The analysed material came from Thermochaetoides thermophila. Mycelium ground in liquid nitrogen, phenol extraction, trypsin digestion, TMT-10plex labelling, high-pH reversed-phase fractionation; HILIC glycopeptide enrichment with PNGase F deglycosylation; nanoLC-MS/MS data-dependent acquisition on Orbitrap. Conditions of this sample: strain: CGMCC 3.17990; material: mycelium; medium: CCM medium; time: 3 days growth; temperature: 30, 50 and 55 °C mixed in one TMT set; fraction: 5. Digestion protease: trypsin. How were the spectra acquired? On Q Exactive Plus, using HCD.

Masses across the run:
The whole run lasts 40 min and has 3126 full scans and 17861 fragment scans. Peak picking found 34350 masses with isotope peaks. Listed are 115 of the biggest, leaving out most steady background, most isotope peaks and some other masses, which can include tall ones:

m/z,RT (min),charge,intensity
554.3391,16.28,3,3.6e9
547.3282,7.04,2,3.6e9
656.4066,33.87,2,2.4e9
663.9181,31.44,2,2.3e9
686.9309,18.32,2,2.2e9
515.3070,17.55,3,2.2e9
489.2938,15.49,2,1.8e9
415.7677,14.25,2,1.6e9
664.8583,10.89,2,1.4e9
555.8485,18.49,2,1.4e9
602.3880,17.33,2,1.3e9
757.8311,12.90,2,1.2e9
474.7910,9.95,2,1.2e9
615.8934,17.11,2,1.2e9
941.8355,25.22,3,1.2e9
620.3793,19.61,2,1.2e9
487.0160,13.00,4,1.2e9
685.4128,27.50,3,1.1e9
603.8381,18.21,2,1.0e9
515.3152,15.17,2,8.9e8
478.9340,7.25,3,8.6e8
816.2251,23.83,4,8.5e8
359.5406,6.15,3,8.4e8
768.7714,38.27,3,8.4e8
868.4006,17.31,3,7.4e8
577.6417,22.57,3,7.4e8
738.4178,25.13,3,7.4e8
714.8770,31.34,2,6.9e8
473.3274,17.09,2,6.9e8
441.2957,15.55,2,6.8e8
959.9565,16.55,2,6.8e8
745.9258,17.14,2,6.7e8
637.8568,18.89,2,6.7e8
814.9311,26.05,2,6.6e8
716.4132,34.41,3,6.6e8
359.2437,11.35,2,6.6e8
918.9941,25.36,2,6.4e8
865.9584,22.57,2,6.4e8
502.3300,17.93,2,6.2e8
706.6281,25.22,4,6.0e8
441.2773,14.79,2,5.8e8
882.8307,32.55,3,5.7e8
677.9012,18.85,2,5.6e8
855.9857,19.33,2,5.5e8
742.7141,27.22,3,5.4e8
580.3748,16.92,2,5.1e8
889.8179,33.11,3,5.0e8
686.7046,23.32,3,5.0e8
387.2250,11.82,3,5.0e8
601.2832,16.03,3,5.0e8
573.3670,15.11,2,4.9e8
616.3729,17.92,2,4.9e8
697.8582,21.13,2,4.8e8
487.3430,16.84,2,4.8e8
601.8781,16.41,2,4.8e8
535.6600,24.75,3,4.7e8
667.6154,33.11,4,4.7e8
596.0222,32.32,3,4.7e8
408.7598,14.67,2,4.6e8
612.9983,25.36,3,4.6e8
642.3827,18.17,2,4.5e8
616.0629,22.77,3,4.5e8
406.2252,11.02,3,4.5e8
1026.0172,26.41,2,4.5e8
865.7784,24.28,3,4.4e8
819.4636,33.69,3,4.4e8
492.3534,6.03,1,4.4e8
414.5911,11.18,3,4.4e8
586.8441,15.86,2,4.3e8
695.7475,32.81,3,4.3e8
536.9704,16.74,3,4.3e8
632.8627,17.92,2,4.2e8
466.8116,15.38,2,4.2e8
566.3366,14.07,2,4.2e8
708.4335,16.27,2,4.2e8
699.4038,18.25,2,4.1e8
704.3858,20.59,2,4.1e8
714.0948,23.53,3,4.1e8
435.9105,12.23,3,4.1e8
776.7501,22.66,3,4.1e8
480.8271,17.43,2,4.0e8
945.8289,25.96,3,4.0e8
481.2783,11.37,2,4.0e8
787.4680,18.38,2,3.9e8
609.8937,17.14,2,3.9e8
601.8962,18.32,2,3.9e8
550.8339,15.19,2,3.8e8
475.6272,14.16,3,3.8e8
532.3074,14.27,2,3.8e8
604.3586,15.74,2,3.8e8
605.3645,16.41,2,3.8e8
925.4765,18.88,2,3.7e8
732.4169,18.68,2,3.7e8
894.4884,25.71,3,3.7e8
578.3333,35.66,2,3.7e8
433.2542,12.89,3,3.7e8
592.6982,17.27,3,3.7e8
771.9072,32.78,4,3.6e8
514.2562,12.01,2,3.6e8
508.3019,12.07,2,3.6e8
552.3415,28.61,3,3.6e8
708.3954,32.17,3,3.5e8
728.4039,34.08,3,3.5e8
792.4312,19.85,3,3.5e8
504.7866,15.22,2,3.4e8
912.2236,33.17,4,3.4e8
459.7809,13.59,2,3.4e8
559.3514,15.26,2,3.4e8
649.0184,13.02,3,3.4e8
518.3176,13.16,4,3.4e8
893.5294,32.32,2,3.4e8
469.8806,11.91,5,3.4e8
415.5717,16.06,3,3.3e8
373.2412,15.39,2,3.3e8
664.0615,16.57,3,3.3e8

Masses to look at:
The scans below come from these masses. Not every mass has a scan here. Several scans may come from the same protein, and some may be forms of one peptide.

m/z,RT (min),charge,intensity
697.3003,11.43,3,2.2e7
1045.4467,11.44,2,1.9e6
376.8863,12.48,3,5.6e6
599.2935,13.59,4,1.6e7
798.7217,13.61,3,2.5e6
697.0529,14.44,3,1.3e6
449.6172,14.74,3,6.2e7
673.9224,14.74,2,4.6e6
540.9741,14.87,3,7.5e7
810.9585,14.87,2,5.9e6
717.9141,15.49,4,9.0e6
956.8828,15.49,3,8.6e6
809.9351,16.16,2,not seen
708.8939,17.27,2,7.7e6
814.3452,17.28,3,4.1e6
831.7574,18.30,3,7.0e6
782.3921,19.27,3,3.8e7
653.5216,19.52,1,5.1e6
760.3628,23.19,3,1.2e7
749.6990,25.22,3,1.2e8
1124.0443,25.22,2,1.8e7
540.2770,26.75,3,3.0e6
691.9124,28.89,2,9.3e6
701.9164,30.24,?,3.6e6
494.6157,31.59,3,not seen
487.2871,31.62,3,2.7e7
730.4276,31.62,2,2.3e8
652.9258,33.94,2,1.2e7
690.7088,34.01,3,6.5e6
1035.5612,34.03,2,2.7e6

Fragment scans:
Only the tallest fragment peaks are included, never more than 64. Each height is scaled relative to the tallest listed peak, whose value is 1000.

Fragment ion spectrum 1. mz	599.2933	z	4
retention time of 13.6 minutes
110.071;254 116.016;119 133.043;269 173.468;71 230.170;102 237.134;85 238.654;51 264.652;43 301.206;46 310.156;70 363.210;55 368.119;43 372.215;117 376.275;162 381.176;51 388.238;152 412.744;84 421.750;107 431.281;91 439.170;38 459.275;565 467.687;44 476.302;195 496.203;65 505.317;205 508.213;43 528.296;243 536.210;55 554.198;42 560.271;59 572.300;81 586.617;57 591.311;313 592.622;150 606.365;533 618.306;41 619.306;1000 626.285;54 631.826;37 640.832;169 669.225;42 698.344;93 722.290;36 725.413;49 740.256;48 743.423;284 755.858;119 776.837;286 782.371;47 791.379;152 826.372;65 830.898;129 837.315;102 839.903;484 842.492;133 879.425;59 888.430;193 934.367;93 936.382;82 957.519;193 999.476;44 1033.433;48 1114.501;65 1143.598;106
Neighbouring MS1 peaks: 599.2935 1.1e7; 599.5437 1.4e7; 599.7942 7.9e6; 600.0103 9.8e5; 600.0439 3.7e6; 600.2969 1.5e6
Fragment assignments:
* 376.275 = y1 +K(+229.16)
* 505.317 = y2 +E
* 606.365 = y3 +T
* 743.423 = y4 +H
* 372.215 = y4++
* 842.492 = y5 +V
* 421.750 = y5++
* 957.519 = y6 +D
* 1143.598 = y7 +W
* 572.300 = y7++
* 640.832 = y8++ +H
* 698.344 = y9++ +D
* 755.858 = y10++ +D
* 791.379 = y11++ +A
* 839.903 = y12++ +P
* 560.271 = y12+++
* 888.430 = y13++ +P
* 592.622 = y13+++
* 301.206 = b1 +(+229.16)-A
* 388.238 = b2 +S
* 459.275 = b3 +A
* 619.306 = b4 +C(+57.02)
* 999.476 = b8
* 1114.501 = b9 +D
* 626.285 = b10++ +H
* 776.837 = b12++ +WD
* 826.372 = b13++ +V
* 725.413 = y4-H2O
* 363.210 = y4-H2O++
* 412.744 = y5-H2O++
* 631.826 = y8-H2O++
* 782.371 = y11-H2O++
* 830.898 = y12-H2O++
* 879.425 = y13-H2O++
* 431.281 = a3
* 591.311 = a4
* 237.134 = VH internal
* 368.119 = DDH internal
* 381.176 = PPAD internal
* 439.170 = DHW internal
* 496.203 = PPADD internal
* 536.210 = PADDH internal
* 554.198 = DDHW internal
* 722.290 = PADDHW internal
* 110.071 = imm. H
* 133.043 = imm. C(cam)
* 230.170 = tag ion
Top hit: (+229.16)-ASAC(+57.02)PPADDHWDVHTEK(+229.16) (prob. 0.99)
Source protein: 1,3-beta-glucanosyltransferase (CTHT_0035460, G0S6S8, Chaetomium thermophilum)

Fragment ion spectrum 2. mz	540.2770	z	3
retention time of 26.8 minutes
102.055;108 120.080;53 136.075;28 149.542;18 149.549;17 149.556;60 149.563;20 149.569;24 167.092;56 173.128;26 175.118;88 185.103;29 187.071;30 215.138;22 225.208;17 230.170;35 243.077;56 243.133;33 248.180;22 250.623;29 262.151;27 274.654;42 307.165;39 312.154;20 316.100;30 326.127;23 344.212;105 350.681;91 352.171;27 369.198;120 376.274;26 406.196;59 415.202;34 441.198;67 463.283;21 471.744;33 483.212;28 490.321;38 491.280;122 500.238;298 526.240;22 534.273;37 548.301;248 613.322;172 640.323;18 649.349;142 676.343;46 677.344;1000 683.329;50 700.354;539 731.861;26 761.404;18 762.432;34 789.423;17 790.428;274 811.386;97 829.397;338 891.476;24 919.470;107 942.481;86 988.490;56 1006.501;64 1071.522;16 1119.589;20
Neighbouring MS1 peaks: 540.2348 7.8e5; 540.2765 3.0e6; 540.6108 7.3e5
Fragment assignments:
* 175.118 = y1 +R
* 369.198 = y2 +H(+57.02)
* 185.103 = y2++
* 500.238 = y3 +M
* 250.623 = y3++
* 613.322 = y4 +L
* 307.165 = y4++
* 700.354 = y5 +S
* 350.681 = y5++
* 829.397 = y6 +E
* 415.202 = y6++
* 942.481 = y7 +L
* 471.744 = y7++
* 1071.522 = y8 +E
* 344.212 = b1 +(+229.16)-N
* 491.280 = b2 +F
* 548.301 = b3 +G
* 677.344 = b4 +E
* 790.428 = b5 +L
* 919.470 = b6 +E
* 1006.501 = b7 +S
* 1119.589 = b8 +L
* 352.171 = y2-NH3
* 483.212 = y3-NH3
* 683.329 = y5-NH3
* 811.386 = y6-H2O
* 406.196 = y6-H2O++
* 988.490 = b7-H2O
* 463.283 = a2
* 649.349 = a4
* 762.432 = a5
* 891.476 = a6
* 534.273 = parent-H2O+++
* 187.071 = GE internal
* 215.138 = EL-CO internal
* 243.133 = EL internal
* 326.127 = MH(+57.02) internal
* 526.240 = SLMH(+57.02) internal
* 102.055 = imm. E
* 120.080 = imm. F
* 230.170 = tag ion
Top hit: (+229.16)-NFGELESLMH(+57.02)R (prob. 0.90)
Source protein: 1,3-beta-glucanosyltransferase (CTHT_0035460, G0S6S8, Chaetomium thermophilum)

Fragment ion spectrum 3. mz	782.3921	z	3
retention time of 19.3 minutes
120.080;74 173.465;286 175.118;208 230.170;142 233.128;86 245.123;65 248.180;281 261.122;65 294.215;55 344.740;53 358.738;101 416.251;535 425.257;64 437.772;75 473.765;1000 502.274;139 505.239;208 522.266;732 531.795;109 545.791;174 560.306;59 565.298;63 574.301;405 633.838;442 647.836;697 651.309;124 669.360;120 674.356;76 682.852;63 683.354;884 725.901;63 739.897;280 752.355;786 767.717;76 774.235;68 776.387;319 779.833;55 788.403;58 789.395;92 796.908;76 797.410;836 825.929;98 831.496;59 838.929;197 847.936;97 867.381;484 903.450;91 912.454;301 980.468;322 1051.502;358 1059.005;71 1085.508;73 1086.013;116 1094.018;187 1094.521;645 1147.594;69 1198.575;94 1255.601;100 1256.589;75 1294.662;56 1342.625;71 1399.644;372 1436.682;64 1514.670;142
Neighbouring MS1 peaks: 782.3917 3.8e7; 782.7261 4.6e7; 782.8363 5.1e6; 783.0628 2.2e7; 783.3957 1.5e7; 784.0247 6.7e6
Fragment assignments:
* 175.118 = y1 +R
* 522.266 = y4 +PYS
* 651.309 = y5 +E
* 752.355 = y6 +T
* 867.381 = y7 +D
* 980.468 = y8 +L
* 1051.502 = y9 +A
* 1198.575 = y10 +F
* 1255.601 = y11 +G
* 1342.625 = y12 +S
* 1399.644 = y13 +G
* 1514.670 = y14 +D
* 294.215 = b1++ +(+229.16)-K(+229.16)
* 358.738 = b2++ +E
* 831.496 = b3 +D
* 416.251 = b3++
* 473.765 = b4++ +D
* 502.274 = b5++ +G
* 545.791 = b6++ +S
* 1147.594 = b7 +G
* 574.301 = b7++
* 1294.662 = b8 +F
* 647.836 = b8++
* 683.354 = b9++ +A
* 739.897 = b10++ +L
* 797.410 = b11++ +D
* 847.936 = b12++ +T
* 912.454 = b13++ +E
* 245.123 = y2-NH3
* 505.239 = y4-NH3
* 565.298 = b7-H2O++
* 788.403 = b11-H2O++
* 838.929 = b12-H2O++
* 903.450 = b13-H2O++
* 776.387 = parent-H2O+++
* 233.128 = PY-CO internal
* 261.122 = PY internal
* 120.080 = imm. F
* 230.170 = tag ion
Top hit: (+229.16)-K(+229.16)EDDGSGFALDTEPYSR (prob. 0.99)
Source protein: 3-isopropylmalate dehydrogenase (CTHT_0023800, G0S522, Chaetomium thermophilum)

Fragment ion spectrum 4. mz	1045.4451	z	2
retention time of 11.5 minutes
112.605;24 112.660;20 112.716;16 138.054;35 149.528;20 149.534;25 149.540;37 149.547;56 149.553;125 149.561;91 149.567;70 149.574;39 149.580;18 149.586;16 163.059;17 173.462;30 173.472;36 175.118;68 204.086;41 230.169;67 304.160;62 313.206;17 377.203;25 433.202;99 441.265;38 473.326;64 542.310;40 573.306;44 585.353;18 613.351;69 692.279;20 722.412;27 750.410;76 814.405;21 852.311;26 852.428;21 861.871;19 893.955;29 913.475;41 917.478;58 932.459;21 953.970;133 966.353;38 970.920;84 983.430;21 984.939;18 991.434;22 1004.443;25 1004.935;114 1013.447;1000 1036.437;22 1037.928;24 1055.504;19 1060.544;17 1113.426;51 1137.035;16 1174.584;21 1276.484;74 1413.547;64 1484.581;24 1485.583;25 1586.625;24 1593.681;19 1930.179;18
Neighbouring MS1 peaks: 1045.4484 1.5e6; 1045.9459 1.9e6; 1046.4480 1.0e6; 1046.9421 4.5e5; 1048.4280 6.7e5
Fragment assignments:
* 175.118 = y1 +R
* 304.160 = y2 +E
* 433.202 = y3 +E
* 692.279 = y6 +GSD
* 852.311 = y7 +C(+57.02)
* 966.353 = y8 +N
* 1113.426 = y9 +F
* 1276.484 = y10 +Y
* 1413.547 = y11 +H
* 1484.581 = y12 +A
* 377.203 = b1 +(+229.16)-M(+15.99)
* 814.405 = b5
* 441.265 = b2-CH4SO
* 542.310 = b3-CH4SO
* 613.351 = b4-CH4SO
* 750.410 = b5-CH4SO
* 913.475 = b6-CH4SO
* 1060.544 = b7-CH4SO
* 1174.584 = b8-CH4SO
* 1593.681 = b12-CH4SO
* 1013.447 = parent-CH4SO++
* 1036.437 = parent-H2O++
* 230.169 = tag ion
* 1485.583 = y12 iso1
Top hit: (+229.16)-M(+15.99)QTAHYFNC(+57.02)GSDEER (prob. 0.99)
Source protein: 1,3-beta-glucanosyltransferase (CTHT_0035460, G0S6S8, Chaetomium thermophilum)

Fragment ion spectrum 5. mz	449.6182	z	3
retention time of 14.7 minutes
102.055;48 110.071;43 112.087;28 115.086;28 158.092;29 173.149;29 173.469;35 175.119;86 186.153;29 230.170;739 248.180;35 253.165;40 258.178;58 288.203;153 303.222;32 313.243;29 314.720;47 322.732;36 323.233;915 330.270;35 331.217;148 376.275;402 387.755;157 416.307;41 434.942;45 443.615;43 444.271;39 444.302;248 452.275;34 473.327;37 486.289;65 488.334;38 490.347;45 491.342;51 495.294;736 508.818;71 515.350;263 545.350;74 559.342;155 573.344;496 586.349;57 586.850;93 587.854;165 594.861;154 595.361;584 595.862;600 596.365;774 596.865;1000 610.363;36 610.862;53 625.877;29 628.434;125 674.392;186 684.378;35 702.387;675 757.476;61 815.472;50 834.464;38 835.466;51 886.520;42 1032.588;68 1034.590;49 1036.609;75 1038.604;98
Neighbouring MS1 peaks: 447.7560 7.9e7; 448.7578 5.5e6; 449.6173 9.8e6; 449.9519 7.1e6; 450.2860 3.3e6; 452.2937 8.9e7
Fragment assignments:
* 376.275 = y1 +K(+229.16)
* 323.233 = y3++ +LR
* 387.755 = y4++ +E
* 452.275 = y5++ +E
* 508.818 = y6++ +I
* 331.217 = b1 +(+229.16)-T
* 444.302 = b2 +I
* 573.344 = b3 +E
* 702.387 = b4 +E
* 815.472 = b5 +L
* 486.289 = b6++ +R
* 515.350 = y2-NH3
* 258.178 = y2-NH3++
* 628.434 = y3-NH3
* 314.720 = y3-NH3++
* 757.476 = y4-NH3
* 886.520 = y5-NH3
* 684.378 = b4-H2O
* 303.222 = a1
* 416.307 = a2
* 545.350 = a3
* 674.392 = a4
* 443.615 = parent-H2O+++
* 102.055 = imm. E
* 112.087 = imm. R-NH3
* 230.170 = tag ion
Top hit: (+229.16)-TIEELRK(+229.16) (prob. 0.99)
Source protein: GTP-binding protein rho1-like protein (CTHT_0013650, G0S1H8, Chaetomium thermophilum)

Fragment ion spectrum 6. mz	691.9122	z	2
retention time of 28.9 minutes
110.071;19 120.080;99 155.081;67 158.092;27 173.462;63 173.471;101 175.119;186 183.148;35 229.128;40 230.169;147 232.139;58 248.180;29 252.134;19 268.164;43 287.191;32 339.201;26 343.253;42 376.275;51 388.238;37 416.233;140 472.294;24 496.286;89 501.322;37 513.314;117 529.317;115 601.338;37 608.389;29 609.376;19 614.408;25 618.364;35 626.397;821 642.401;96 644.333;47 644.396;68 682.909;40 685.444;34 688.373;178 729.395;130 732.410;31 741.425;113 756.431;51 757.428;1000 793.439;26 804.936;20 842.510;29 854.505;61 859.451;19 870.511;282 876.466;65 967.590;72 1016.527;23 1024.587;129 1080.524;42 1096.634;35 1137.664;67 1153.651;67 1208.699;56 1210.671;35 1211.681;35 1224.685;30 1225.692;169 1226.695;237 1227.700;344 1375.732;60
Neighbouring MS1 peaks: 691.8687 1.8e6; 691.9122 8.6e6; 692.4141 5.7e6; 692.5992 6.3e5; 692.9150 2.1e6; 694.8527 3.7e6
Fragment assignments:
* 175.119 = y1 +R
* 513.314 = y5
* 626.397 = y6 +L
* 741.425 = y7 +D
* 854.505 = y8 +I
* 967.590 = y9 +L
* 1096.634 = y10 +E
* 287.191 = b1 +(+229.16)-G
* 416.233 = b2 +E
* 529.317 = b3 +L
* 642.401 = b4 +I
* 757.428 = b5 +D
* 870.511 = b6 +L
* 1024.587 = b8 +PG
* 1137.664 = b9 +L
* 1208.699 = b10 +A
* 158.092 = y1-NH3
* 229.128 = y2-NH3
* 496.286 = y5-NH3
* 609.376 = y6-NH3
* 388.238 = a2
* 501.322 = a3
* 614.408 = a4
* 842.510 = a6
* 682.909 = parent-H2O++
* 155.081 = PG internal
* 268.164 = LPG internal
* 339.201 = PGLA internal
* 230.169 = tag ion
Top hit: (+229.16)-GELIDLPGLAR (prob. 0.99)
Source protein: Genetic interactor of prohibitins 3, mitochondrial (CTHT_0008650, G0S041, Chaetomium thermophilum)

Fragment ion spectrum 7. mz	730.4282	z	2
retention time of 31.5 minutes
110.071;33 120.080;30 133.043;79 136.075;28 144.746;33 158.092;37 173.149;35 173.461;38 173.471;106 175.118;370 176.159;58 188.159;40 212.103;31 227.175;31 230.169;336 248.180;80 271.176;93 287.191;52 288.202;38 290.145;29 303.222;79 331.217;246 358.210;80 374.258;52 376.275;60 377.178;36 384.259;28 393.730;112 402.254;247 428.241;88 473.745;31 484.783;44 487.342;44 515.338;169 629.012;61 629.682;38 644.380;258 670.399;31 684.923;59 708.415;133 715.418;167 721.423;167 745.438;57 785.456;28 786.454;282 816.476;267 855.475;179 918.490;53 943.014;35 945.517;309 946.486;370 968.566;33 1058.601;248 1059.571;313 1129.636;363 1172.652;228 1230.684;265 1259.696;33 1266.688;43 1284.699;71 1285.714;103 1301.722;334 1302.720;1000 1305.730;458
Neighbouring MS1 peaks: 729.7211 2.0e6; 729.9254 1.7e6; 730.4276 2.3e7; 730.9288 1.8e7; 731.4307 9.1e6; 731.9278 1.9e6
Fragment assignments:
* 175.118 = y1 +R
* 288.202 = y2 +L
* 745.438 = y6
* 816.476 = y7 +A
* 945.517 = y8 +E
* 1058.601 = y9 +I
* 1129.636 = y10 +A
* 331.217 = b1 +(+229.16)-T
* 402.254 = b2 +A
* 515.338 = b3 +I
* 644.380 = b4 +E
* 715.418 = b5 +A
* 786.454 = b6 +A
* 946.486 = b7 +C(+57.02)
* 1059.571 = b8 +L
* 1172.652 = b9 +L
* 158.092 = y1-NH3
* 271.176 = y2-NH3
* 384.259 = y3-NH3
* 303.222 = a1
* 374.258 = a2
* 487.342 = a3
* 918.490 = a7
* 721.423 = parent-H2O++
* 227.175 = LL internal
* 133.043 = imm. C(cam)
* 230.169 = tag ion
Top hit: (+229.16)-TAIEAAC(+57.02)LLLR (prob. 0.99)
Source protein: T-complex protein 1 subunit gamma (CTHT_0002430, G0RZC0, Chaetomium thermophilum)

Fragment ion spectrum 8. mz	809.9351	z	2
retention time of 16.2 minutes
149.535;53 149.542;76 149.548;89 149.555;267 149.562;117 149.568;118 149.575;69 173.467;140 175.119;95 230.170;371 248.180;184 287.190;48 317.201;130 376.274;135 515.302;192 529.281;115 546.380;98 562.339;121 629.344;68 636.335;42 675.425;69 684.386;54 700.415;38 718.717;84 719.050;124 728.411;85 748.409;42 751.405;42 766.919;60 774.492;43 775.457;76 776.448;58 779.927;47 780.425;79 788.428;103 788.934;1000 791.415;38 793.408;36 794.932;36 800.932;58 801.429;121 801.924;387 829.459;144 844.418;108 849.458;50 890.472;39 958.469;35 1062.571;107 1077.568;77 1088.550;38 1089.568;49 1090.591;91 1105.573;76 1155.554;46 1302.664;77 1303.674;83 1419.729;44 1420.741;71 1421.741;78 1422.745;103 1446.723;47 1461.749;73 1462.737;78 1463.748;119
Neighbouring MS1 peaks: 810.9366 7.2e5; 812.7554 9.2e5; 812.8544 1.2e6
Fragment assignments:
* 376.274 = y1 +K(+229.16)
* 562.339 = y3 +GE
* 775.457 = y5 +NV
* 890.472 = y6 +D
* 1090.591 = y8 +SL
* 1302.664 = y10 +PD
* 317.201 = b1 +(+229.16)-S
* 529.281 = b3 +PD
* 844.418 = b6 +SLD
* 958.469 = b7 +N
* 800.932 = parent-H2O++
* 801.429 = parent-NH3++
* 230.170 = tag ion
* 1303.674 = y10 iso1
Top hit: (+229.16)-SPDSLDNVGEK(+229.16) (prob. 0.99)
Source protein: GTP-binding protein rho1-like protein (CTHT_0013650, G0S1H8, Chaetomium thermophilum)

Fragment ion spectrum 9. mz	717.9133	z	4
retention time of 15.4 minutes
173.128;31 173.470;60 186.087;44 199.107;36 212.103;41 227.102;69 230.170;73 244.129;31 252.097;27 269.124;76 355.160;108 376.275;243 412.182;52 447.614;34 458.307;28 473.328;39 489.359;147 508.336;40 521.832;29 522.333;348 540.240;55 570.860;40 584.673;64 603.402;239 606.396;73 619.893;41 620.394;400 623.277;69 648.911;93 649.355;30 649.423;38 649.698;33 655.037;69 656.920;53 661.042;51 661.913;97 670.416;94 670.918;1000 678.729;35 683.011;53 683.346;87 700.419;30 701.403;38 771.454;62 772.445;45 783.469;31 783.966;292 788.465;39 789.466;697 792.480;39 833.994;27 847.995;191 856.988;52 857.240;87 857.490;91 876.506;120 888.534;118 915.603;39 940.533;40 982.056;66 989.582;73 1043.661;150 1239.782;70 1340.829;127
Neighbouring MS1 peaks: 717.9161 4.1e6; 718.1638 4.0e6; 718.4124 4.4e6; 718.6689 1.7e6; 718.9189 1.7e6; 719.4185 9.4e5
Fragment assignments:
* 376.275 = y1 +K(+229.16)
* 489.359 = y2 +I
* 603.402 = y3 +N
* 789.466 = y5 +AN(+0.98)
* 888.534 = y6 +V
* 989.582 = y7 +T
* 915.603 = b4
* 458.307 = b4++
* 1043.661 = b5 +Q
* 522.333 = b5++
* 570.860 = b6++ +P
* 1239.782 = b7 +V
* 620.394 = b7++
* 1340.829 = b8 +T
* 670.918 = b8++
* 783.966 = b10++ +PE
* 847.995 = b11++ +Q
* 876.506 = b12++ +G
* 940.533 = b13++ +Q
* 700.419 = y4-H2O
* 701.403 = y4-NH3
* 772.445 = y5-NH3
* 661.913 = b8-H2O++
* 982.056 = b14-H2O++
* 186.087 = QG internal
* 199.107 = TP internal
* 227.102 = PE internal
* 355.160 = PEQ internal
* 412.182 = PEQG internal
* 540.240 = PEQGQ internal
* 230.170 = tag ion
Top hit: (+229.16)-K(+229.16)ISQQPVTPEQGQTVAN(+0.98)NIK(+229.16) (prob. 0.95)
Source protein: GTP-binding protein rho1-like protein (CTHT_0013650, G0S1H8, Chaetomium thermophilum)

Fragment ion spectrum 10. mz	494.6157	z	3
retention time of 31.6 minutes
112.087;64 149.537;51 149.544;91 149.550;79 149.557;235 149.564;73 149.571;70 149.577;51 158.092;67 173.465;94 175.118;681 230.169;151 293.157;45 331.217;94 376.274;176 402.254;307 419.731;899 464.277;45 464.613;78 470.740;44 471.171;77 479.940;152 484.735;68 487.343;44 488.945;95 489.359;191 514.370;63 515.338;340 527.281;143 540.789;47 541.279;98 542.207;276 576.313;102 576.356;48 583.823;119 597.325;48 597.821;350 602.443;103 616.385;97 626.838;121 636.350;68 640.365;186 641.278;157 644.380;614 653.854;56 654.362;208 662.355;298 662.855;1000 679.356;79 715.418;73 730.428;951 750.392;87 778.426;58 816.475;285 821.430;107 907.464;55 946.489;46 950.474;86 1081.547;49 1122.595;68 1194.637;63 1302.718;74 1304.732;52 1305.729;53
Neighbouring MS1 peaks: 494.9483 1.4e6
Fragment assignments: none
Top hit: none found

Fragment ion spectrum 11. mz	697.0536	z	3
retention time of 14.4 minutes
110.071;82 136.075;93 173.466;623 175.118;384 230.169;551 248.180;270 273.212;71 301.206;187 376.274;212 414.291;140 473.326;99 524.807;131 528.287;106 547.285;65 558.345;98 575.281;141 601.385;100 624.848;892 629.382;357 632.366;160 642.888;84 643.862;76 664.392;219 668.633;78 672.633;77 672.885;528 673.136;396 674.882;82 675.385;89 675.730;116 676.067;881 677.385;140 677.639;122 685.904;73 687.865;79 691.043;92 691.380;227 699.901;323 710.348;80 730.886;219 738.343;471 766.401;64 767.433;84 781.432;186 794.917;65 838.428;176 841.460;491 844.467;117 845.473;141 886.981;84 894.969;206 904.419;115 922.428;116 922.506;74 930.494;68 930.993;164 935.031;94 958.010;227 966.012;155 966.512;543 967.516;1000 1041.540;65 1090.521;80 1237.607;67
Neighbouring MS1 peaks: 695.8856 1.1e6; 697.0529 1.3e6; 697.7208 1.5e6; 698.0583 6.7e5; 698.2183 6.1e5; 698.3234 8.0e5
Fragment assignments:
* 175.118 = y1 +R
* 528.287 = y5
* 524.807 = y7++ +K(+229.16)Y
* 624.848 = y9++ +AE
* 730.886 = y11++ +PD
* 766.401 = y12++ +A
* 794.917 = y13++ +G
* 838.428 = y14++ +S
* 894.969 = y15++ +L
* 301.206 = b1 +(+229.16)-A
* 414.291 = b2 +L
* 558.345 = b4 +SG
* 629.382 = b5 +A
* 841.460 = b7 +PD
* 1041.540 = b9 +AE
* 699.901 = b10++ +K(+229.16)
* 781.432 = b11++ +Y
* 886.981 = b13++ +PN
* 922.506 = b14++ +A
* 958.010 = b15++ +A
* 273.212 = a1
* 473.326 = a3
* 601.385 = a5
* 691.043 = parent-H2O+++
* 691.380 = parent-NH3+++
* 136.075 = imm. Y
* 230.169 = tag ion
Top hit: (+229.16)-ALSGAPDAEK(+229.16)YPNAAR (prob. 0.99)
Source protein: Elongation factor 1-beta (CTHT_0047780, G0SAU1, Chaetomium thermophilum)

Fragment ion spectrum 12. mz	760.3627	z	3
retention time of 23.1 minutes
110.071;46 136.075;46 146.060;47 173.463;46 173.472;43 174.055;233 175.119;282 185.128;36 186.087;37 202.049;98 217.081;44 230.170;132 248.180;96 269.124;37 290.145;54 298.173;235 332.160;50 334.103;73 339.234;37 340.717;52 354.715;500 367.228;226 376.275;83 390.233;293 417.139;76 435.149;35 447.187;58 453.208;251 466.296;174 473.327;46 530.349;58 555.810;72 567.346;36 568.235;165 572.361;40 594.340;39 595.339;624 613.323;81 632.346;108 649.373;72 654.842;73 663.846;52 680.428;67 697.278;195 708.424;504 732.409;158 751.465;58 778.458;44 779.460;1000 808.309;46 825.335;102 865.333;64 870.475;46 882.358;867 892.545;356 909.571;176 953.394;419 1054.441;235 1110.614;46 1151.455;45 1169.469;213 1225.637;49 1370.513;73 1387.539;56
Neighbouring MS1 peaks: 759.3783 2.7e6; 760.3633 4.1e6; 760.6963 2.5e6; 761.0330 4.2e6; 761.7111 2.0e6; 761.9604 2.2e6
Fragment assignments:
* 175.119 = y1 +R
* 290.145 = y2 +D
* 453.208 = y3 +Y
* 568.235 = y4 +D
* 697.278 = y5 +E
* 825.335 = y6 +Q
* 882.358 = y7 +G
* 953.394 = y8 +A
* 1054.441 = y9 +T
* 1169.469 = y10 +D
* 1387.539 = y11 +W(+31.99)
* 367.228 = b1 +(+229.16)-H
* 466.296 = b2 +V
* 595.339 = b3 +E
* 298.173 = b3++
* 708.424 = b4 +L
* 354.715 = b4++
* 779.460 = b5 +A
* 390.233 = b5++
* 892.545 = b6 +L
* 1110.614 = b7 +W(+31.99)
* 555.810 = b7++
* 1225.637 = b8 +D
* 613.323 = b8++
* 663.846 = b9++ +T
* 808.309 = y6-NH3
* 865.333 = y7-NH3
* 1151.455 = y10-H2O
* 1370.513 = y11-NH3
* 654.842 = b9-H2O++
* 339.234 = a1
* 567.346 = a3
* 680.428 = a4
* 751.465 = a5
* 185.128 = LA internal
* 186.087 = GQ internal
* 217.081 = DT internal
* 332.160 = LW(+31.99) internal
* 334.103 = W(+31.99)D internal
* 417.139 = W(+31.99)DT-H2O internal
* 435.149 = W(+31.99)DT internal
* 447.187 = LW(+31.99)D internal
* 110.071 = imm. H
* 136.075 = imm. Y
* 230.170 = tag ion
Top hit: (+229.16)-HVELALW(+31.99)DTAGQEDYDR (prob. 0.90)
Source protein: GTP-binding protein rho1-like protein (CTHT_0013650, G0S1H8, Chaetomium thermophilum)

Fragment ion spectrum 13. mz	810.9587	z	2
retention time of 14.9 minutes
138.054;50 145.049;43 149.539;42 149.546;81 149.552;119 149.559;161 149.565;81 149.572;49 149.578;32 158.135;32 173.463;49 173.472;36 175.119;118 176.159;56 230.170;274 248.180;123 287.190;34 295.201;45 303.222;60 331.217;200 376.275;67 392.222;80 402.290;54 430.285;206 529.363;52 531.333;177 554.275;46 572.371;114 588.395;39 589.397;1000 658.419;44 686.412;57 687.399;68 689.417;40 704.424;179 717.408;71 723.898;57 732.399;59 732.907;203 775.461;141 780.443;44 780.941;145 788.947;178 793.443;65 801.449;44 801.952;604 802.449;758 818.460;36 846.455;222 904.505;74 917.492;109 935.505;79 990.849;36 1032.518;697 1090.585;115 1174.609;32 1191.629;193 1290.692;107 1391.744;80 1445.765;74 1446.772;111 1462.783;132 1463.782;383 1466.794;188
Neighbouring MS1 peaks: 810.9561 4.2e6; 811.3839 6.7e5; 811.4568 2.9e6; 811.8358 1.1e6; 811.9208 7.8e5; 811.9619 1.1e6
Fragment assignments:
* 175.119 = y1 +R
* 589.397 = y3 +GK(+229.16)
* 704.424 = y4 +N(+0.98)
* 775.461 = y5 +A
* 904.505 = y6 +E
* 1090.585 = y7 +W
* 1191.629 = y8 +T
* 1290.692 = y9 +V
* 331.217 = b1 +(+229.16)-T
* 430.285 = b2 +V
* 531.333 = b3 +T
* 717.408 = b4 +W
* 846.455 = b5 +E
* 917.492 = b6 +A
* 1032.518 = b7 +N(+0.98)
* 723.898 = b9++ +GK(+229.16)
* 572.371 = y3-NH3
* 686.412 = y4-H2O
* 687.399 = y4-NH3
* 1174.609 = y8-NH3
* 303.222 = a1
* 402.290 = a2
* 689.417 = a4
* 818.460 = a5
* 801.952 = parent-H2O++
* 802.449 = parent-NH3++
* 230.170 = tag ion
Top hit: (+229.16)-TVTWEAN(+0.98)GK(+229.16)R (prob. 0.99)
Source protein: T-complex protein 1 subunit gamma (CTHT_0002430, G0RZC0, Chaetomium thermophilum)

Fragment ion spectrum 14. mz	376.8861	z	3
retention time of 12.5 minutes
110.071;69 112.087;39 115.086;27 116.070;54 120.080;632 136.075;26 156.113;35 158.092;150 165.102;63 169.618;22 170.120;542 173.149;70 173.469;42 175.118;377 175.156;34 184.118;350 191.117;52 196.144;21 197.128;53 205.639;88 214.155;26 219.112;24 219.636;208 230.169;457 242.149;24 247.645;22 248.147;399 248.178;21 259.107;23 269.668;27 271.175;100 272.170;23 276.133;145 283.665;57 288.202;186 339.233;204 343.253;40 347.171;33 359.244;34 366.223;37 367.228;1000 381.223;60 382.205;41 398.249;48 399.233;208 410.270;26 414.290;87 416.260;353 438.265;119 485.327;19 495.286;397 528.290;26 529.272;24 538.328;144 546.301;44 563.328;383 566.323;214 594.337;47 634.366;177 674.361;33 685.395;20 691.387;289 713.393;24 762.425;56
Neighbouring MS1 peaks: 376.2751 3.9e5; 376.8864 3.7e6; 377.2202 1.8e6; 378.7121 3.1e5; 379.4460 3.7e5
Fragment assignments:
* 175.118 = y1 +R
* 288.202 = y2 +L
* 416.260 = y3 +Q
* 563.328 = y4 +F
* 634.366 = y5 +A
* 691.387 = y6 +G
* 762.425 = y7 +A
* 367.228 = b1 +(+229.16)-H
* 184.118 = b1++
* 438.265 = b2 +A
* 219.636 = b2++
* 495.286 = b3 +G
* 248.147 = b3++
* 566.323 = b4 +A
* 283.665 = b4++
* 713.393 = b5 +F
* 158.092 = y1-NH3
* 271.175 = y2-NH3
* 398.249 = y3-H2O
* 399.233 = y3-NH3
* 546.301 = y4-NH3
* 674.361 = y6-NH3
* 339.233 = a1
* 410.270 = a2
* 538.328 = a4
* 685.395 = a5
* 191.117 = AF-CO internal
* 214.155 = QL-CO internal
* 219.112 = AF internal
* 242.149 = QL internal
* 276.133 = FQ internal
* 347.171 = AFQ internal
* 110.071 = imm. H
* 112.087 = imm. R-NH3
* 120.080 = imm. F
* 230.169 = tag ion
Top hit: (+229.16)-HAGAFQLR (prob. 0.99)
Source protein: Genetic interactor of prohibitins 3, mitochondrial (CTHT_0008650, G0S041, Chaetomium thermophilum)

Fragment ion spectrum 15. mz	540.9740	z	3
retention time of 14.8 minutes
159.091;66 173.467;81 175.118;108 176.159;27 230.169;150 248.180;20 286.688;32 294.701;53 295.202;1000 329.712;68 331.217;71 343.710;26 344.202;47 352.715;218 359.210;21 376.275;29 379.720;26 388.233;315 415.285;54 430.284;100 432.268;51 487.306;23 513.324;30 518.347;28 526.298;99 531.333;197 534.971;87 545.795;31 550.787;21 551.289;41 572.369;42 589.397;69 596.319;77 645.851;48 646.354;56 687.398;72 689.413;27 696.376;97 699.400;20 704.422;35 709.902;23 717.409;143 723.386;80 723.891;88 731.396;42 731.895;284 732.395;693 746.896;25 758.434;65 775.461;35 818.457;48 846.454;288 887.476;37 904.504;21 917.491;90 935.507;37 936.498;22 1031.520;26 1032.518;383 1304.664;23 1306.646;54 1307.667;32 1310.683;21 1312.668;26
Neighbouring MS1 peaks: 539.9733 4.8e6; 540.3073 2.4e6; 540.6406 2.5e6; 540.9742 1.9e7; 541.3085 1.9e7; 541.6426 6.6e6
Same neutral mass as scan 13, at another charge and at about the same time. Shared peaks include scan 13's b5, b6, b7, y1, y3, y4, y5 and y6.
Fragment assignments:
* 175.118 = y1 +R
* 589.397 = y3 +GK(+229.16)
* 295.202 = y3++
* 704.422 = y4 +N(+0.98)
* 352.715 = y4++
* 775.461 = y5 +A
* 388.233 = y5++
* 904.504 = y6 +E
* 545.795 = y7++ +W
* 596.319 = y8++ +T
* 645.851 = y9++ +V
* 331.217 = b1 +(+229.16)-T
* 430.284 = b2 +V
* 531.333 = b3 +T
* 717.409 = b4 +W
* 846.454 = b5 +E
* 917.491 = b6 +A
* 1032.518 = b7 +N(+0.98)
* 572.369 = y3-NH3
* 286.688 = y3-NH3++
* 687.398 = y4-NH3
* 344.202 = y4-NH3++
* 758.434 = y5-NH3
* 379.720 = y5-NH3++
* 887.476 = y6-NH3
* 513.324 = b3-H2O
* 699.400 = b4-H2O
* 689.413 = a4
* 818.457 = a5
* 534.971 = parent-H2O+++
* 415.285 = GK(+229.16) internal
* 159.091 = imm. W
* 230.169 = tag ion
* 646.354 = y9++ iso1
Top hit: (+229.16)-TVTWEAN(+0.98)GK(+229.16)R (prob. 0.99)
Source protein: T-complex protein 1 subunit gamma (CTHT_0002430, G0RZC0, Chaetomium thermophilum)

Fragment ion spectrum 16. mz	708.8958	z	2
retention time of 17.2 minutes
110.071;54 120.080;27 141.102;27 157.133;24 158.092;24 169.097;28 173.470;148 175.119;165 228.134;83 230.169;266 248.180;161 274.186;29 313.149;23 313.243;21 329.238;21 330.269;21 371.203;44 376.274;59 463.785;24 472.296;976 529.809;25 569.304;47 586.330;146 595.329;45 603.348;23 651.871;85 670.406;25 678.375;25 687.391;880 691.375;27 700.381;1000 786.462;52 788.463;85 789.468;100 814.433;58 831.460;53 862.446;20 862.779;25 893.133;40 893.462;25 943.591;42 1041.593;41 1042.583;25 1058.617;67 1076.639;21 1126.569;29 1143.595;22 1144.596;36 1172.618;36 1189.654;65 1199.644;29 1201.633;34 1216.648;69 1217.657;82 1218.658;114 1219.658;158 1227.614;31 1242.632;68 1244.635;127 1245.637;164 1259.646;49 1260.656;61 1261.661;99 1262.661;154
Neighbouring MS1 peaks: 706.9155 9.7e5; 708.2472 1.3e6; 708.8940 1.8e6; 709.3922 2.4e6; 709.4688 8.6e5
Fragment assignments: none
Top hit: unidentified

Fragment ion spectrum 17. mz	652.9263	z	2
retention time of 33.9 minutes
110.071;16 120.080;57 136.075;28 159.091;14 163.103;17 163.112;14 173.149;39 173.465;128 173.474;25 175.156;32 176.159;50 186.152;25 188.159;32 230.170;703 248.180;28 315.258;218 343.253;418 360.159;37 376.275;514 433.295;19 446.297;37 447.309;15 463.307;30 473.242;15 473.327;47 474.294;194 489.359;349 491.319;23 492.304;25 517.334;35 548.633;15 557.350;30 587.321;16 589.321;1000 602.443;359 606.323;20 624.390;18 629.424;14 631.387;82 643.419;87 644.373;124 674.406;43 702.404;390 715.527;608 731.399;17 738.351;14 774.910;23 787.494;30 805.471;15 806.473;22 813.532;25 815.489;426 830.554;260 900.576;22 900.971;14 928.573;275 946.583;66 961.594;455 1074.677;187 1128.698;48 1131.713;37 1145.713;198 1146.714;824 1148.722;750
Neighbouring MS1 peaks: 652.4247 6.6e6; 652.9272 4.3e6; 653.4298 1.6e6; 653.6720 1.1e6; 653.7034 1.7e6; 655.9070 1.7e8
Fragment assignments: none
Top hit: unassigned
Part of the spectrum fits: (+229.16)-LMDILLK(+229.16) (2+), giving y1 376.275, b2 474.294, y2 489.359, b3 589.321, y3 602.443, b4 702.404, y4 715.527, b5 815.489, y5 830.554, b6 928.573, y6 961.594

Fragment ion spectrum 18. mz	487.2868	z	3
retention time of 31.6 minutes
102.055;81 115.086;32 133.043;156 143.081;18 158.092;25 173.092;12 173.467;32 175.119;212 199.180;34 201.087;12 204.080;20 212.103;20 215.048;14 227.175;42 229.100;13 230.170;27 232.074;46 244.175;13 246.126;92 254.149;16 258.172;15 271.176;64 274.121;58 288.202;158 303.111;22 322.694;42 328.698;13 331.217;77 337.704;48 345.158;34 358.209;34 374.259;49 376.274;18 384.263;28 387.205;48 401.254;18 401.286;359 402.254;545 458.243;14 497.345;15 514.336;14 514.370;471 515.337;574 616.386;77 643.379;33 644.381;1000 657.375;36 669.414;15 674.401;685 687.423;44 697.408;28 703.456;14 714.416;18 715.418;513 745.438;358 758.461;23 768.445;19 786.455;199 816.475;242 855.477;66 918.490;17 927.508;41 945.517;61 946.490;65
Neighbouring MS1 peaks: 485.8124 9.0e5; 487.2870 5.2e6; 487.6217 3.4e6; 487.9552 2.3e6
Same neutral mass as scan 7, in a different charge state and at about the same time. The peaks in common include that scan's b5, b6, b7, y1, y2, y6, y7 and y8.
Fragment assignments:
* 175.119 = y1 +R
* 288.202 = y2 +L
* 401.286 = y3 +L
* 514.370 = y4 +L
* 674.401 = y5 +C(+57.02)
* 337.704 = y5++
* 745.438 = y6 +A
* 816.475 = y7 +A
* 945.517 = y8 +E
* 331.217 = b1 +(+229.16)-T
* 402.254 = b2 +A
* 515.337 = b3 +I
* 644.381 = b4 +E
* 715.418 = b5 +A
* 786.455 = b6 +A
* 946.490 = b7 +C(+57.02)
* 158.092 = y1-NH3
* 271.176 = y2-NH3
* 384.263 = y3-NH3
* 497.345 = y4-NH3
* 657.375 = y5-NH3
* 927.508 = y8-H2O
* 697.408 = b5-H2O
* 768.445 = b6-H2O
* 374.259 = a2
* 616.386 = a4
* 687.423 = a5
* 758.461 = a6
* 918.490 = a7
* 115.086 = AA-CO internal
* 143.081 = AA internal
* 173.092 = EA-CO internal
* 199.180 = LL-CO internal
* 201.087 = EA internal
* 204.080 = AC(+57.02)-CO internal
* 227.175 = LL internal
* 232.074 = AC(+57.02) internal
* 246.126 = C(+57.02)L-CO internal
* 274.121 = C(+57.02)L internal
* 303.111 = AAC(+57.02) internal
* 345.158 = AC(+57.02)L internal
* 387.205 = C(+57.02)LL internal
* 458.243 = AC(+57.02)LL internal
* 102.055 = imm. E
* 133.043 = imm. C(cam)
* 230.170 = tag ion
Top hit: (+229.16)-TAIEAAC(+57.02)LLLR (prob. 0.99)
Source protein: T-complex protein 1 subunit gamma (CTHT_0002430, G0RZC0, Chaetomium thermophilum)

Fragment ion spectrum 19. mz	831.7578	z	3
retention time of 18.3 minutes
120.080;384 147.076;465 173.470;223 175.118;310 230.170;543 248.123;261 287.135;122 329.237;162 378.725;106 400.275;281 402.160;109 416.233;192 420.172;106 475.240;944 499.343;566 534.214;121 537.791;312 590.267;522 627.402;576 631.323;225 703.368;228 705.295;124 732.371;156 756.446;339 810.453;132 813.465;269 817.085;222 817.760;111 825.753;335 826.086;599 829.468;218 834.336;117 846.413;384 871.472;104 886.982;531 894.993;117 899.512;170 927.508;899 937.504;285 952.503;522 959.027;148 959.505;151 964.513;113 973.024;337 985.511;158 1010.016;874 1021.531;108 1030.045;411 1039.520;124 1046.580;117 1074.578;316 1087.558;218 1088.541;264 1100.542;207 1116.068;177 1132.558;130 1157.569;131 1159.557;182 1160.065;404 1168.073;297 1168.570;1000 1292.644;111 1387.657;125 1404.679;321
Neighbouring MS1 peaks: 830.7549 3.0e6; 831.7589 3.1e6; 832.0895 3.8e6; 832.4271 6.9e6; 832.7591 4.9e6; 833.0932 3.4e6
Fragment assignments:
* 175.118 = y1 +R
* 475.240 = y3 +WN
* 590.267 = y4 +D
* 705.295 = y5 +D
* 834.336 = y6 +E
* 1292.644 = y8 +TK(+229.16)
* 703.368 = y9++ +I
* 1039.520 = y15++
* 416.233 = b2 +(+229.16)-GE
* 631.323 = b4 +SQ
* 732.371 = b5 +T
* 846.413 = b6 +N
* 959.505 = b7 +I
* 1088.541 = b8 +E
* 894.993 = b12++
* 952.503 = b13++ +D
* 1010.016 = b14++ +D
* 825.753 = parent-H2O+++
* 826.086 = parent-NH3+++
* 230.170 = tag ion
Top hit: (+229.16)-GESQTNIEITK(+229.16)EDDWNR (prob. 0.99)
Source protein: T-complex protein 1 subunit gamma (CTHT_0002430, G0RZC0, Chaetomium thermophilum)

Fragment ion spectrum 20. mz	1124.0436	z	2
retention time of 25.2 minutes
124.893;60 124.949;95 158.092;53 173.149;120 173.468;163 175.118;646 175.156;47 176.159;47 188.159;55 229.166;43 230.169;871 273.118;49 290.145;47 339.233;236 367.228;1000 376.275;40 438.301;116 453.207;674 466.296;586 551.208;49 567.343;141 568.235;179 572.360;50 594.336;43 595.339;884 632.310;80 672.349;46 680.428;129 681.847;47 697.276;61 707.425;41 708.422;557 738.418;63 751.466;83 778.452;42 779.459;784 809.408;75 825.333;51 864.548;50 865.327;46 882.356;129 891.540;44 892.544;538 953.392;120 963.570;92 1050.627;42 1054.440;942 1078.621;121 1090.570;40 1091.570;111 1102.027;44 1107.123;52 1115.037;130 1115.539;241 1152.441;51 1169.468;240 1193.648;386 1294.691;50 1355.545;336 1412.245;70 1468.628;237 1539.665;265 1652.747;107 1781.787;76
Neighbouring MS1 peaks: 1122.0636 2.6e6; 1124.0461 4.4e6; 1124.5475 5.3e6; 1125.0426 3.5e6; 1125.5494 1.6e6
Against scan 12, this peptide measures about 31.99 Da lighter. Recurring here: that scan's y3, y4, y5, y6, y7, y8, y9 and y10. Moved by the same mass: that scan's b7 to 1078.621, b8 to 1193.648, y11 to 1355.545.
Fragment assignments:
* 175.118 = y1 +R
* 290.145 = y2 +D
* 453.207 = y3 +Y
* 568.235 = y4 +D
* 697.276 = y5 +E
* 825.333 = y6 +Q
* 882.356 = y7 +G
* 953.392 = y8 +A
* 1054.440 = y9 +T
* 1169.468 = y10 +D
* 1355.545 = y11 +W
* 1468.628 = y12 +L
* 1539.665 = y13 +A
* 1652.747 = y14 +L
* 1781.787 = y15 +E
* 367.228 = b1 +(+229.16)-H
* 466.296 = b2 +V
* 595.339 = b3 +E
* 708.422 = b4 +L
* 779.459 = b5 +A
* 892.544 = b6 +L
* 1078.621 = b7 +W
* 1193.648 = b8 +D
* 1294.691 = b9 +T
* 158.092 = y1-NH3
* 273.118 = y2-NH3
* 551.208 = y4-NH3
* 865.327 = y7-NH3
* 1152.441 = y10-NH3
* 339.233 = a1
* 438.301 = a2
* 567.343 = a3
* 680.428 = a4
* 751.466 = a5
* 864.548 = a6
* 1050.627 = a7
* 1115.037 = parent-H2O++
* 1115.539 = parent-NH3++
* 230.169 = tag ion
Top hit: (+229.16)-HVELALWDTAGQEDYDR (prob. 0.99)
Source protein: GTP-binding protein rho1-like protein (CTHT_0013650, G0S1H8, Chaetomium thermophilum)

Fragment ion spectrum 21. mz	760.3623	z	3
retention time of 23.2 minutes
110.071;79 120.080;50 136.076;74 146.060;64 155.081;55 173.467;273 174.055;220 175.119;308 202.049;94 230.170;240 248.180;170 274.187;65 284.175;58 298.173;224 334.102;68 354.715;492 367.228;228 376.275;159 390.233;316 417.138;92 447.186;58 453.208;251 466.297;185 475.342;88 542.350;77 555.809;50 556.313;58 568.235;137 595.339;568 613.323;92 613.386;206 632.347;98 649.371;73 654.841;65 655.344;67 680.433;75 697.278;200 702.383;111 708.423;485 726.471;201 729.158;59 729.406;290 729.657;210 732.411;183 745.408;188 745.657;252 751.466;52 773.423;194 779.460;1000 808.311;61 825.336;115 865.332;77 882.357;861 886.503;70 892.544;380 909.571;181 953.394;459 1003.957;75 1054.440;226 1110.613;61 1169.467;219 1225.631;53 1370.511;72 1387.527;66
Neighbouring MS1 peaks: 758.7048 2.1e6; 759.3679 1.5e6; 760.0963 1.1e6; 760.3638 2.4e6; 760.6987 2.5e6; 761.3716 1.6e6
The same precursor as scan 12 and at about the same time. Shared peaks include that scan's y4, y5, y6, y7, y8, y9, y10 and y11.
Fragment assignments:
* 175.119 = y1 +R
* 453.208 = y3 +YD
* 568.235 = y4 +D
* 697.278 = y5 +E
* 825.336 = y6 +Q
* 882.357 = y7 +G
* 953.394 = y8 +A
* 1054.440 = y9 +T
* 1169.467 = y10 +D
* 1387.527 = y11 +W(+31.99)
* 367.228 = b1 +(+229.16)-H
* 466.297 = b2 +V
* 595.339 = b3 +E
* 298.173 = b3++
* 708.423 = b4 +L
* 354.715 = b4++
* 779.460 = b5 +A
* 390.233 = b5++
* 892.544 = b6 +L
* 1110.613 = b7 +W(+31.99)
* 555.809 = b7++
* 1225.631 = b8 +D
* 613.323 = b8++
* 808.311 = y6-NH3
* 865.332 = y7-NH3
* 1370.511 = y11-NH3
* 654.841 = b9-H2O++
* 751.466 = a5
* 334.102 = W(+31.99)D internal
* 447.186 = LW(+31.99)D internal
* 110.071 = imm. H
* 136.076 = imm. Y
* 230.170 = tag ion
* 556.313 = b7++ iso1
* 655.344 = b9-H2O++ iso1
Top hit: (+229.16)-HVELALW(+31.99)DTAGQEDYDR (prob. 0.90)
Source protein: GTP-binding protein rho1-like protein (CTHT_0013650, G0S1H8, Chaetomium thermophilum)

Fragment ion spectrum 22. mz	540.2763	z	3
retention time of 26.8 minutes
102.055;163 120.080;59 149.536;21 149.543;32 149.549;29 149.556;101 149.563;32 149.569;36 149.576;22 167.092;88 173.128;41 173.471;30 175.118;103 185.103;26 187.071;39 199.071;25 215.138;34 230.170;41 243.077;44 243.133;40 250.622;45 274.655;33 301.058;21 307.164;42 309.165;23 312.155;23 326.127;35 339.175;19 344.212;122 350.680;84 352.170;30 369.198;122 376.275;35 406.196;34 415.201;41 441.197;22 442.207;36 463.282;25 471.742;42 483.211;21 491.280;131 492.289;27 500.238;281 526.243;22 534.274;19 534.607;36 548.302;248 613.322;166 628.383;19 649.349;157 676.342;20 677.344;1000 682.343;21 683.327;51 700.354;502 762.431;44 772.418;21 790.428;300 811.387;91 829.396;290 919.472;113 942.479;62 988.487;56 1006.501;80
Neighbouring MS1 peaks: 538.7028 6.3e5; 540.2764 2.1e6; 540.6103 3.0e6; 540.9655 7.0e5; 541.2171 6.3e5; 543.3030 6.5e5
The same precursor as scan 2 and at about the same time. Shared peaks include that scan's y4, y4++, y5, y5++, y6, y6++, y7 and y7++.
Fragment assignments:
* 175.118 = y1 +R
* 369.198 = y2 +H(+57.02)
* 185.103 = y2++
* 500.238 = y3 +M
* 250.622 = y3++
* 613.322 = y4 +L
* 307.164 = y4++
* 700.354 = y5 +S
* 350.680 = y5++
* 829.396 = y6 +E
* 415.201 = y6++
* 942.479 = y7 +L
* 471.742 = y7++
* 344.212 = b1 +(+229.16)-N
* 491.280 = b2 +F
* 548.302 = b3 +G
* 677.344 = b4 +E
* 790.428 = b5 +L
* 919.472 = b6 +E
* 1006.501 = b7 +S
* 352.170 = y2-NH3
* 483.211 = y3-NH3
* 682.343 = y5-H2O
* 683.327 = y5-NH3
* 811.387 = y6-H2O
* 406.196 = y6-H2O++
* 772.418 = b5-H2O
* 988.487 = b7-H2O
* 463.282 = a2
* 649.349 = a4
* 762.431 = a5
* 534.274 = parent-H2O+++
* 187.071 = GE internal
* 215.138 = EL-CO internal
* 243.133 = EL internal
* 326.127 = MH(+57.02) internal
* 526.243 = SLMH(+57.02) internal
* 102.055 = imm. E
* 120.080 = imm. F
* 230.170 = tag ion
* 534.607 = parent-H2O+++ iso1
Top hit: (+229.16)-NFGELESLMH(+57.02)R (prob. 0.90)
Source protein: 1,3-beta-glucanosyltransferase (CTHT_0035460, G0S6S8, Chaetomium thermophilum)

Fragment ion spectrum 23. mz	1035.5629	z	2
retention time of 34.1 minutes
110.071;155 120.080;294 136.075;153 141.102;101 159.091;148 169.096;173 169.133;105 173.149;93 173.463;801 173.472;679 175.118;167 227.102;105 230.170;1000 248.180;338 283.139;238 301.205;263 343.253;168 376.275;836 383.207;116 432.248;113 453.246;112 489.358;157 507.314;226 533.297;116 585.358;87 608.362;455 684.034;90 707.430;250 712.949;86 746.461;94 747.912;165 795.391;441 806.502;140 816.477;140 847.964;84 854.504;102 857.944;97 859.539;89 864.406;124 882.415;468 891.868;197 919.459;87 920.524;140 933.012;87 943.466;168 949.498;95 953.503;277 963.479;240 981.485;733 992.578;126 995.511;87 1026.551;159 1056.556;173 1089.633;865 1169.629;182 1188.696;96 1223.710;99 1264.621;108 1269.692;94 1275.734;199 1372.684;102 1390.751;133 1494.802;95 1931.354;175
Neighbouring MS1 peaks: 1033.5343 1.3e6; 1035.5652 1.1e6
Fragment assignments:
* 376.275 = y1 +K(+229.16)
* 507.314 = y2 +M
* 608.362 = y3 +T
* 707.430 = y4 +V
* 806.502 = y5 +V
* 992.578 = y6 +W
* 1089.633 = y7 +P
* 1188.696 = y8 +V
* 1275.734 = y9 +S
* 1390.751 = y10 +D
* 301.205 = b1 +(+229.16)-A
* 432.248 = b2 +M
* 533.297 = b3 +T
* 795.391 = b5 +FD
* 882.415 = b6 +S
* 981.485 = b7 +V
* 1264.621 = b9 +PW
* 864.406 = b6-H2O
* 963.479 = b7-H2O
* 1026.551 = parent-H2O++
* 383.207 = VPW internal
* 120.080 = imm. F
* 159.091 = imm. W
* 230.170 = tag ion
Top hit: (+229.16)-AMTFDSVPWVVTMK(+229.16) (prob. 0.99)
Source protein: Pro-apoptotic serine protease NMA111 (CTHT_0039280, G0S3Y1, Chaetomium thermophilum)

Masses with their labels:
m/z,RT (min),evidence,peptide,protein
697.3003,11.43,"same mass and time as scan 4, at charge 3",(+229.16)-M(+15.99)QTAHYFNC(+57.02)GSDEER,"1,3-beta-glucanosyltransferase (G0S6S8)"
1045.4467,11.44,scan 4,(+229.16)-M(+15.99)QTAHYFNC(+57.02)GSDEER,"1,3-beta-glucanosyltransferase (G0S6S8)"
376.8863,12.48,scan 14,(+229.16)-HAGAFQLR,"Genetic interactor of prohibitins 3, mitochondrial (G0S041)"
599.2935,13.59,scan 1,(+229.16)-ASAC(+57.02)PPADDHWDVHTEK(+229.16),"1,3-beta-glucanosyltransferase (G0S6S8)"
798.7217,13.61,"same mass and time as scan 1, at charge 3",(+229.16)-ASAC(+57.02)PPADDHWDVHTEK(+229.16),"1,3-beta-glucanosyltransferase (G0S6S8)"
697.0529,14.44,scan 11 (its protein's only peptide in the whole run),(+229.16)-ALSGAPDAEK(+229.16)YPNAAR,Elongation factor 1-beta (G0SAU1) (rests on one peptide)
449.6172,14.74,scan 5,(+229.16)-TIEELRK(+229.16),GTP-binding protein rho1-like protein (G0S1H8)
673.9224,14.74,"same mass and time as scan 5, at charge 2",(+229.16)-TIEELRK(+229.16),GTP-binding protein rho1-like protein (G0S1H8)
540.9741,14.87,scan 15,(+229.16)-TVTWEAN(+0.98)GK(+229.16)R,T-complex protein 1 subunit gamma (G0RZC0)
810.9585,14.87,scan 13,(+229.16)-TVTWEAN(+0.98)GK(+229.16)R,T-complex protein 1 subunit gamma (G0RZC0)
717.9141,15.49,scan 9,(+229.16)-K(+229.16)ISQQPVTPEQGQTVAN(+0.98)NIK(+229.16),GTP-binding protein rho1-like protein (G0S1H8)
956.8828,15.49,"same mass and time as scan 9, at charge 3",(+229.16)-K(+229.16)ISQQPVTPEQGQTVAN(+0.98)NIK(+229.16),GTP-binding protein rho1-like protein (G0S1H8)
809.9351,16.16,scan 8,(+229.16)-SPDSLDNVGEK(+229.16),GTP-binding protein rho1-like protein (G0S1H8)
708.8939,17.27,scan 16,unassigned,-
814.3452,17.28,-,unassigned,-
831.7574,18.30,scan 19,(+229.16)-GESQTNIEITK(+229.16)EDDWNR,T-complex protein 1 subunit gamma (G0RZC0)
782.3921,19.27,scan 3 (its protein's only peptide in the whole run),(+229.16)-K(+229.16)EDDGSGFALDTEPYSR,3-isopropylmalate dehydrogenase (G0S522) (rests on one peptide)
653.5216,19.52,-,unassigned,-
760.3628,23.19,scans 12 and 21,(+229.16)-HVELALW(+31.99)DTAGQEDYDR,GTP-binding protein rho1-like protein (G0S1H8)
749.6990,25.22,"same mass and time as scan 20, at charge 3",(+229.16)-HVELALWDTAGQEDYDR,GTP-binding protein rho1-like protein (G0S1H8)
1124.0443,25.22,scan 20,(+229.16)-HVELALWDTAGQEDYDR,GTP-binding protein rho1-like protein (G0S1H8)
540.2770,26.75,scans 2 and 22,(+229.16)-NFGELESLMH(+57.02)R,"1,3-beta-glucanosyltransferase (G0S6S8)"
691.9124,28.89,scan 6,(+229.16)-GELIDLPGLAR,"Genetic interactor of prohibitins 3, mitochondrial (G0S041)"
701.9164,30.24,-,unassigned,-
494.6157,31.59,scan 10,unassigned,-
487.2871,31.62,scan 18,(+229.16)-TAIEAAC(+57.02)LLLR,T-complex protein 1 subunit gamma (G0RZC0)
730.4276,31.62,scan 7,(+229.16)-TAIEAAC(+57.02)LLLR,T-complex protein 1 subunit gamma (G0RZC0)
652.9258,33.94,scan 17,unassigned,-
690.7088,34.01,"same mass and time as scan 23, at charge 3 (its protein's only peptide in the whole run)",(+229.16)-AMTFDSVPWVVTMK(+229.16),Pro-apoptotic serine protease NMA111 (G0S3Y1) (rests on one peptide)
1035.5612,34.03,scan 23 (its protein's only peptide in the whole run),(+229.16)-AMTFDSVPWVVTMK(+229.16),Pro-apoptotic serine protease NMA111 (G0S3Y1) (rests on one peptide)

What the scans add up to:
- Scans 1, 2, 4 and 22: 3 peptides of 1,3-beta-glucanosyltransferase (CTHT_0035460, G0S6S8, Chaetomium thermophilum). These scans cover residues 211-225, 273-283 and 354-370 of its 453 residues.
- Scans 5, 8, 9, 12, 20 and 21: 4 peptides of GTP-binding protein rho1-like protein (CTHT_0013650, G0S1H8, Chaetomium thermophilum). These scans cover residues 53-69, 89-99 and 128-153 of its 194 residues.
- Scans 6 and 14: 2 peptides of Genetic interactor of prohibitins 3, mitochondrial (CTHT_0008650, G0S041, Chaetomium thermophilum). These scans cover residues 448-458 and 563-570 of its 781 residues.
- Scans 7, 13, 15, 18 and 19: 3 peptides of T-complex protein 1 subunit gamma (CTHT_0002430, G0RZC0, Chaetomium thermophilum). These scans cover residues 204-213, 272-288 and 529-539 of its 562 residues.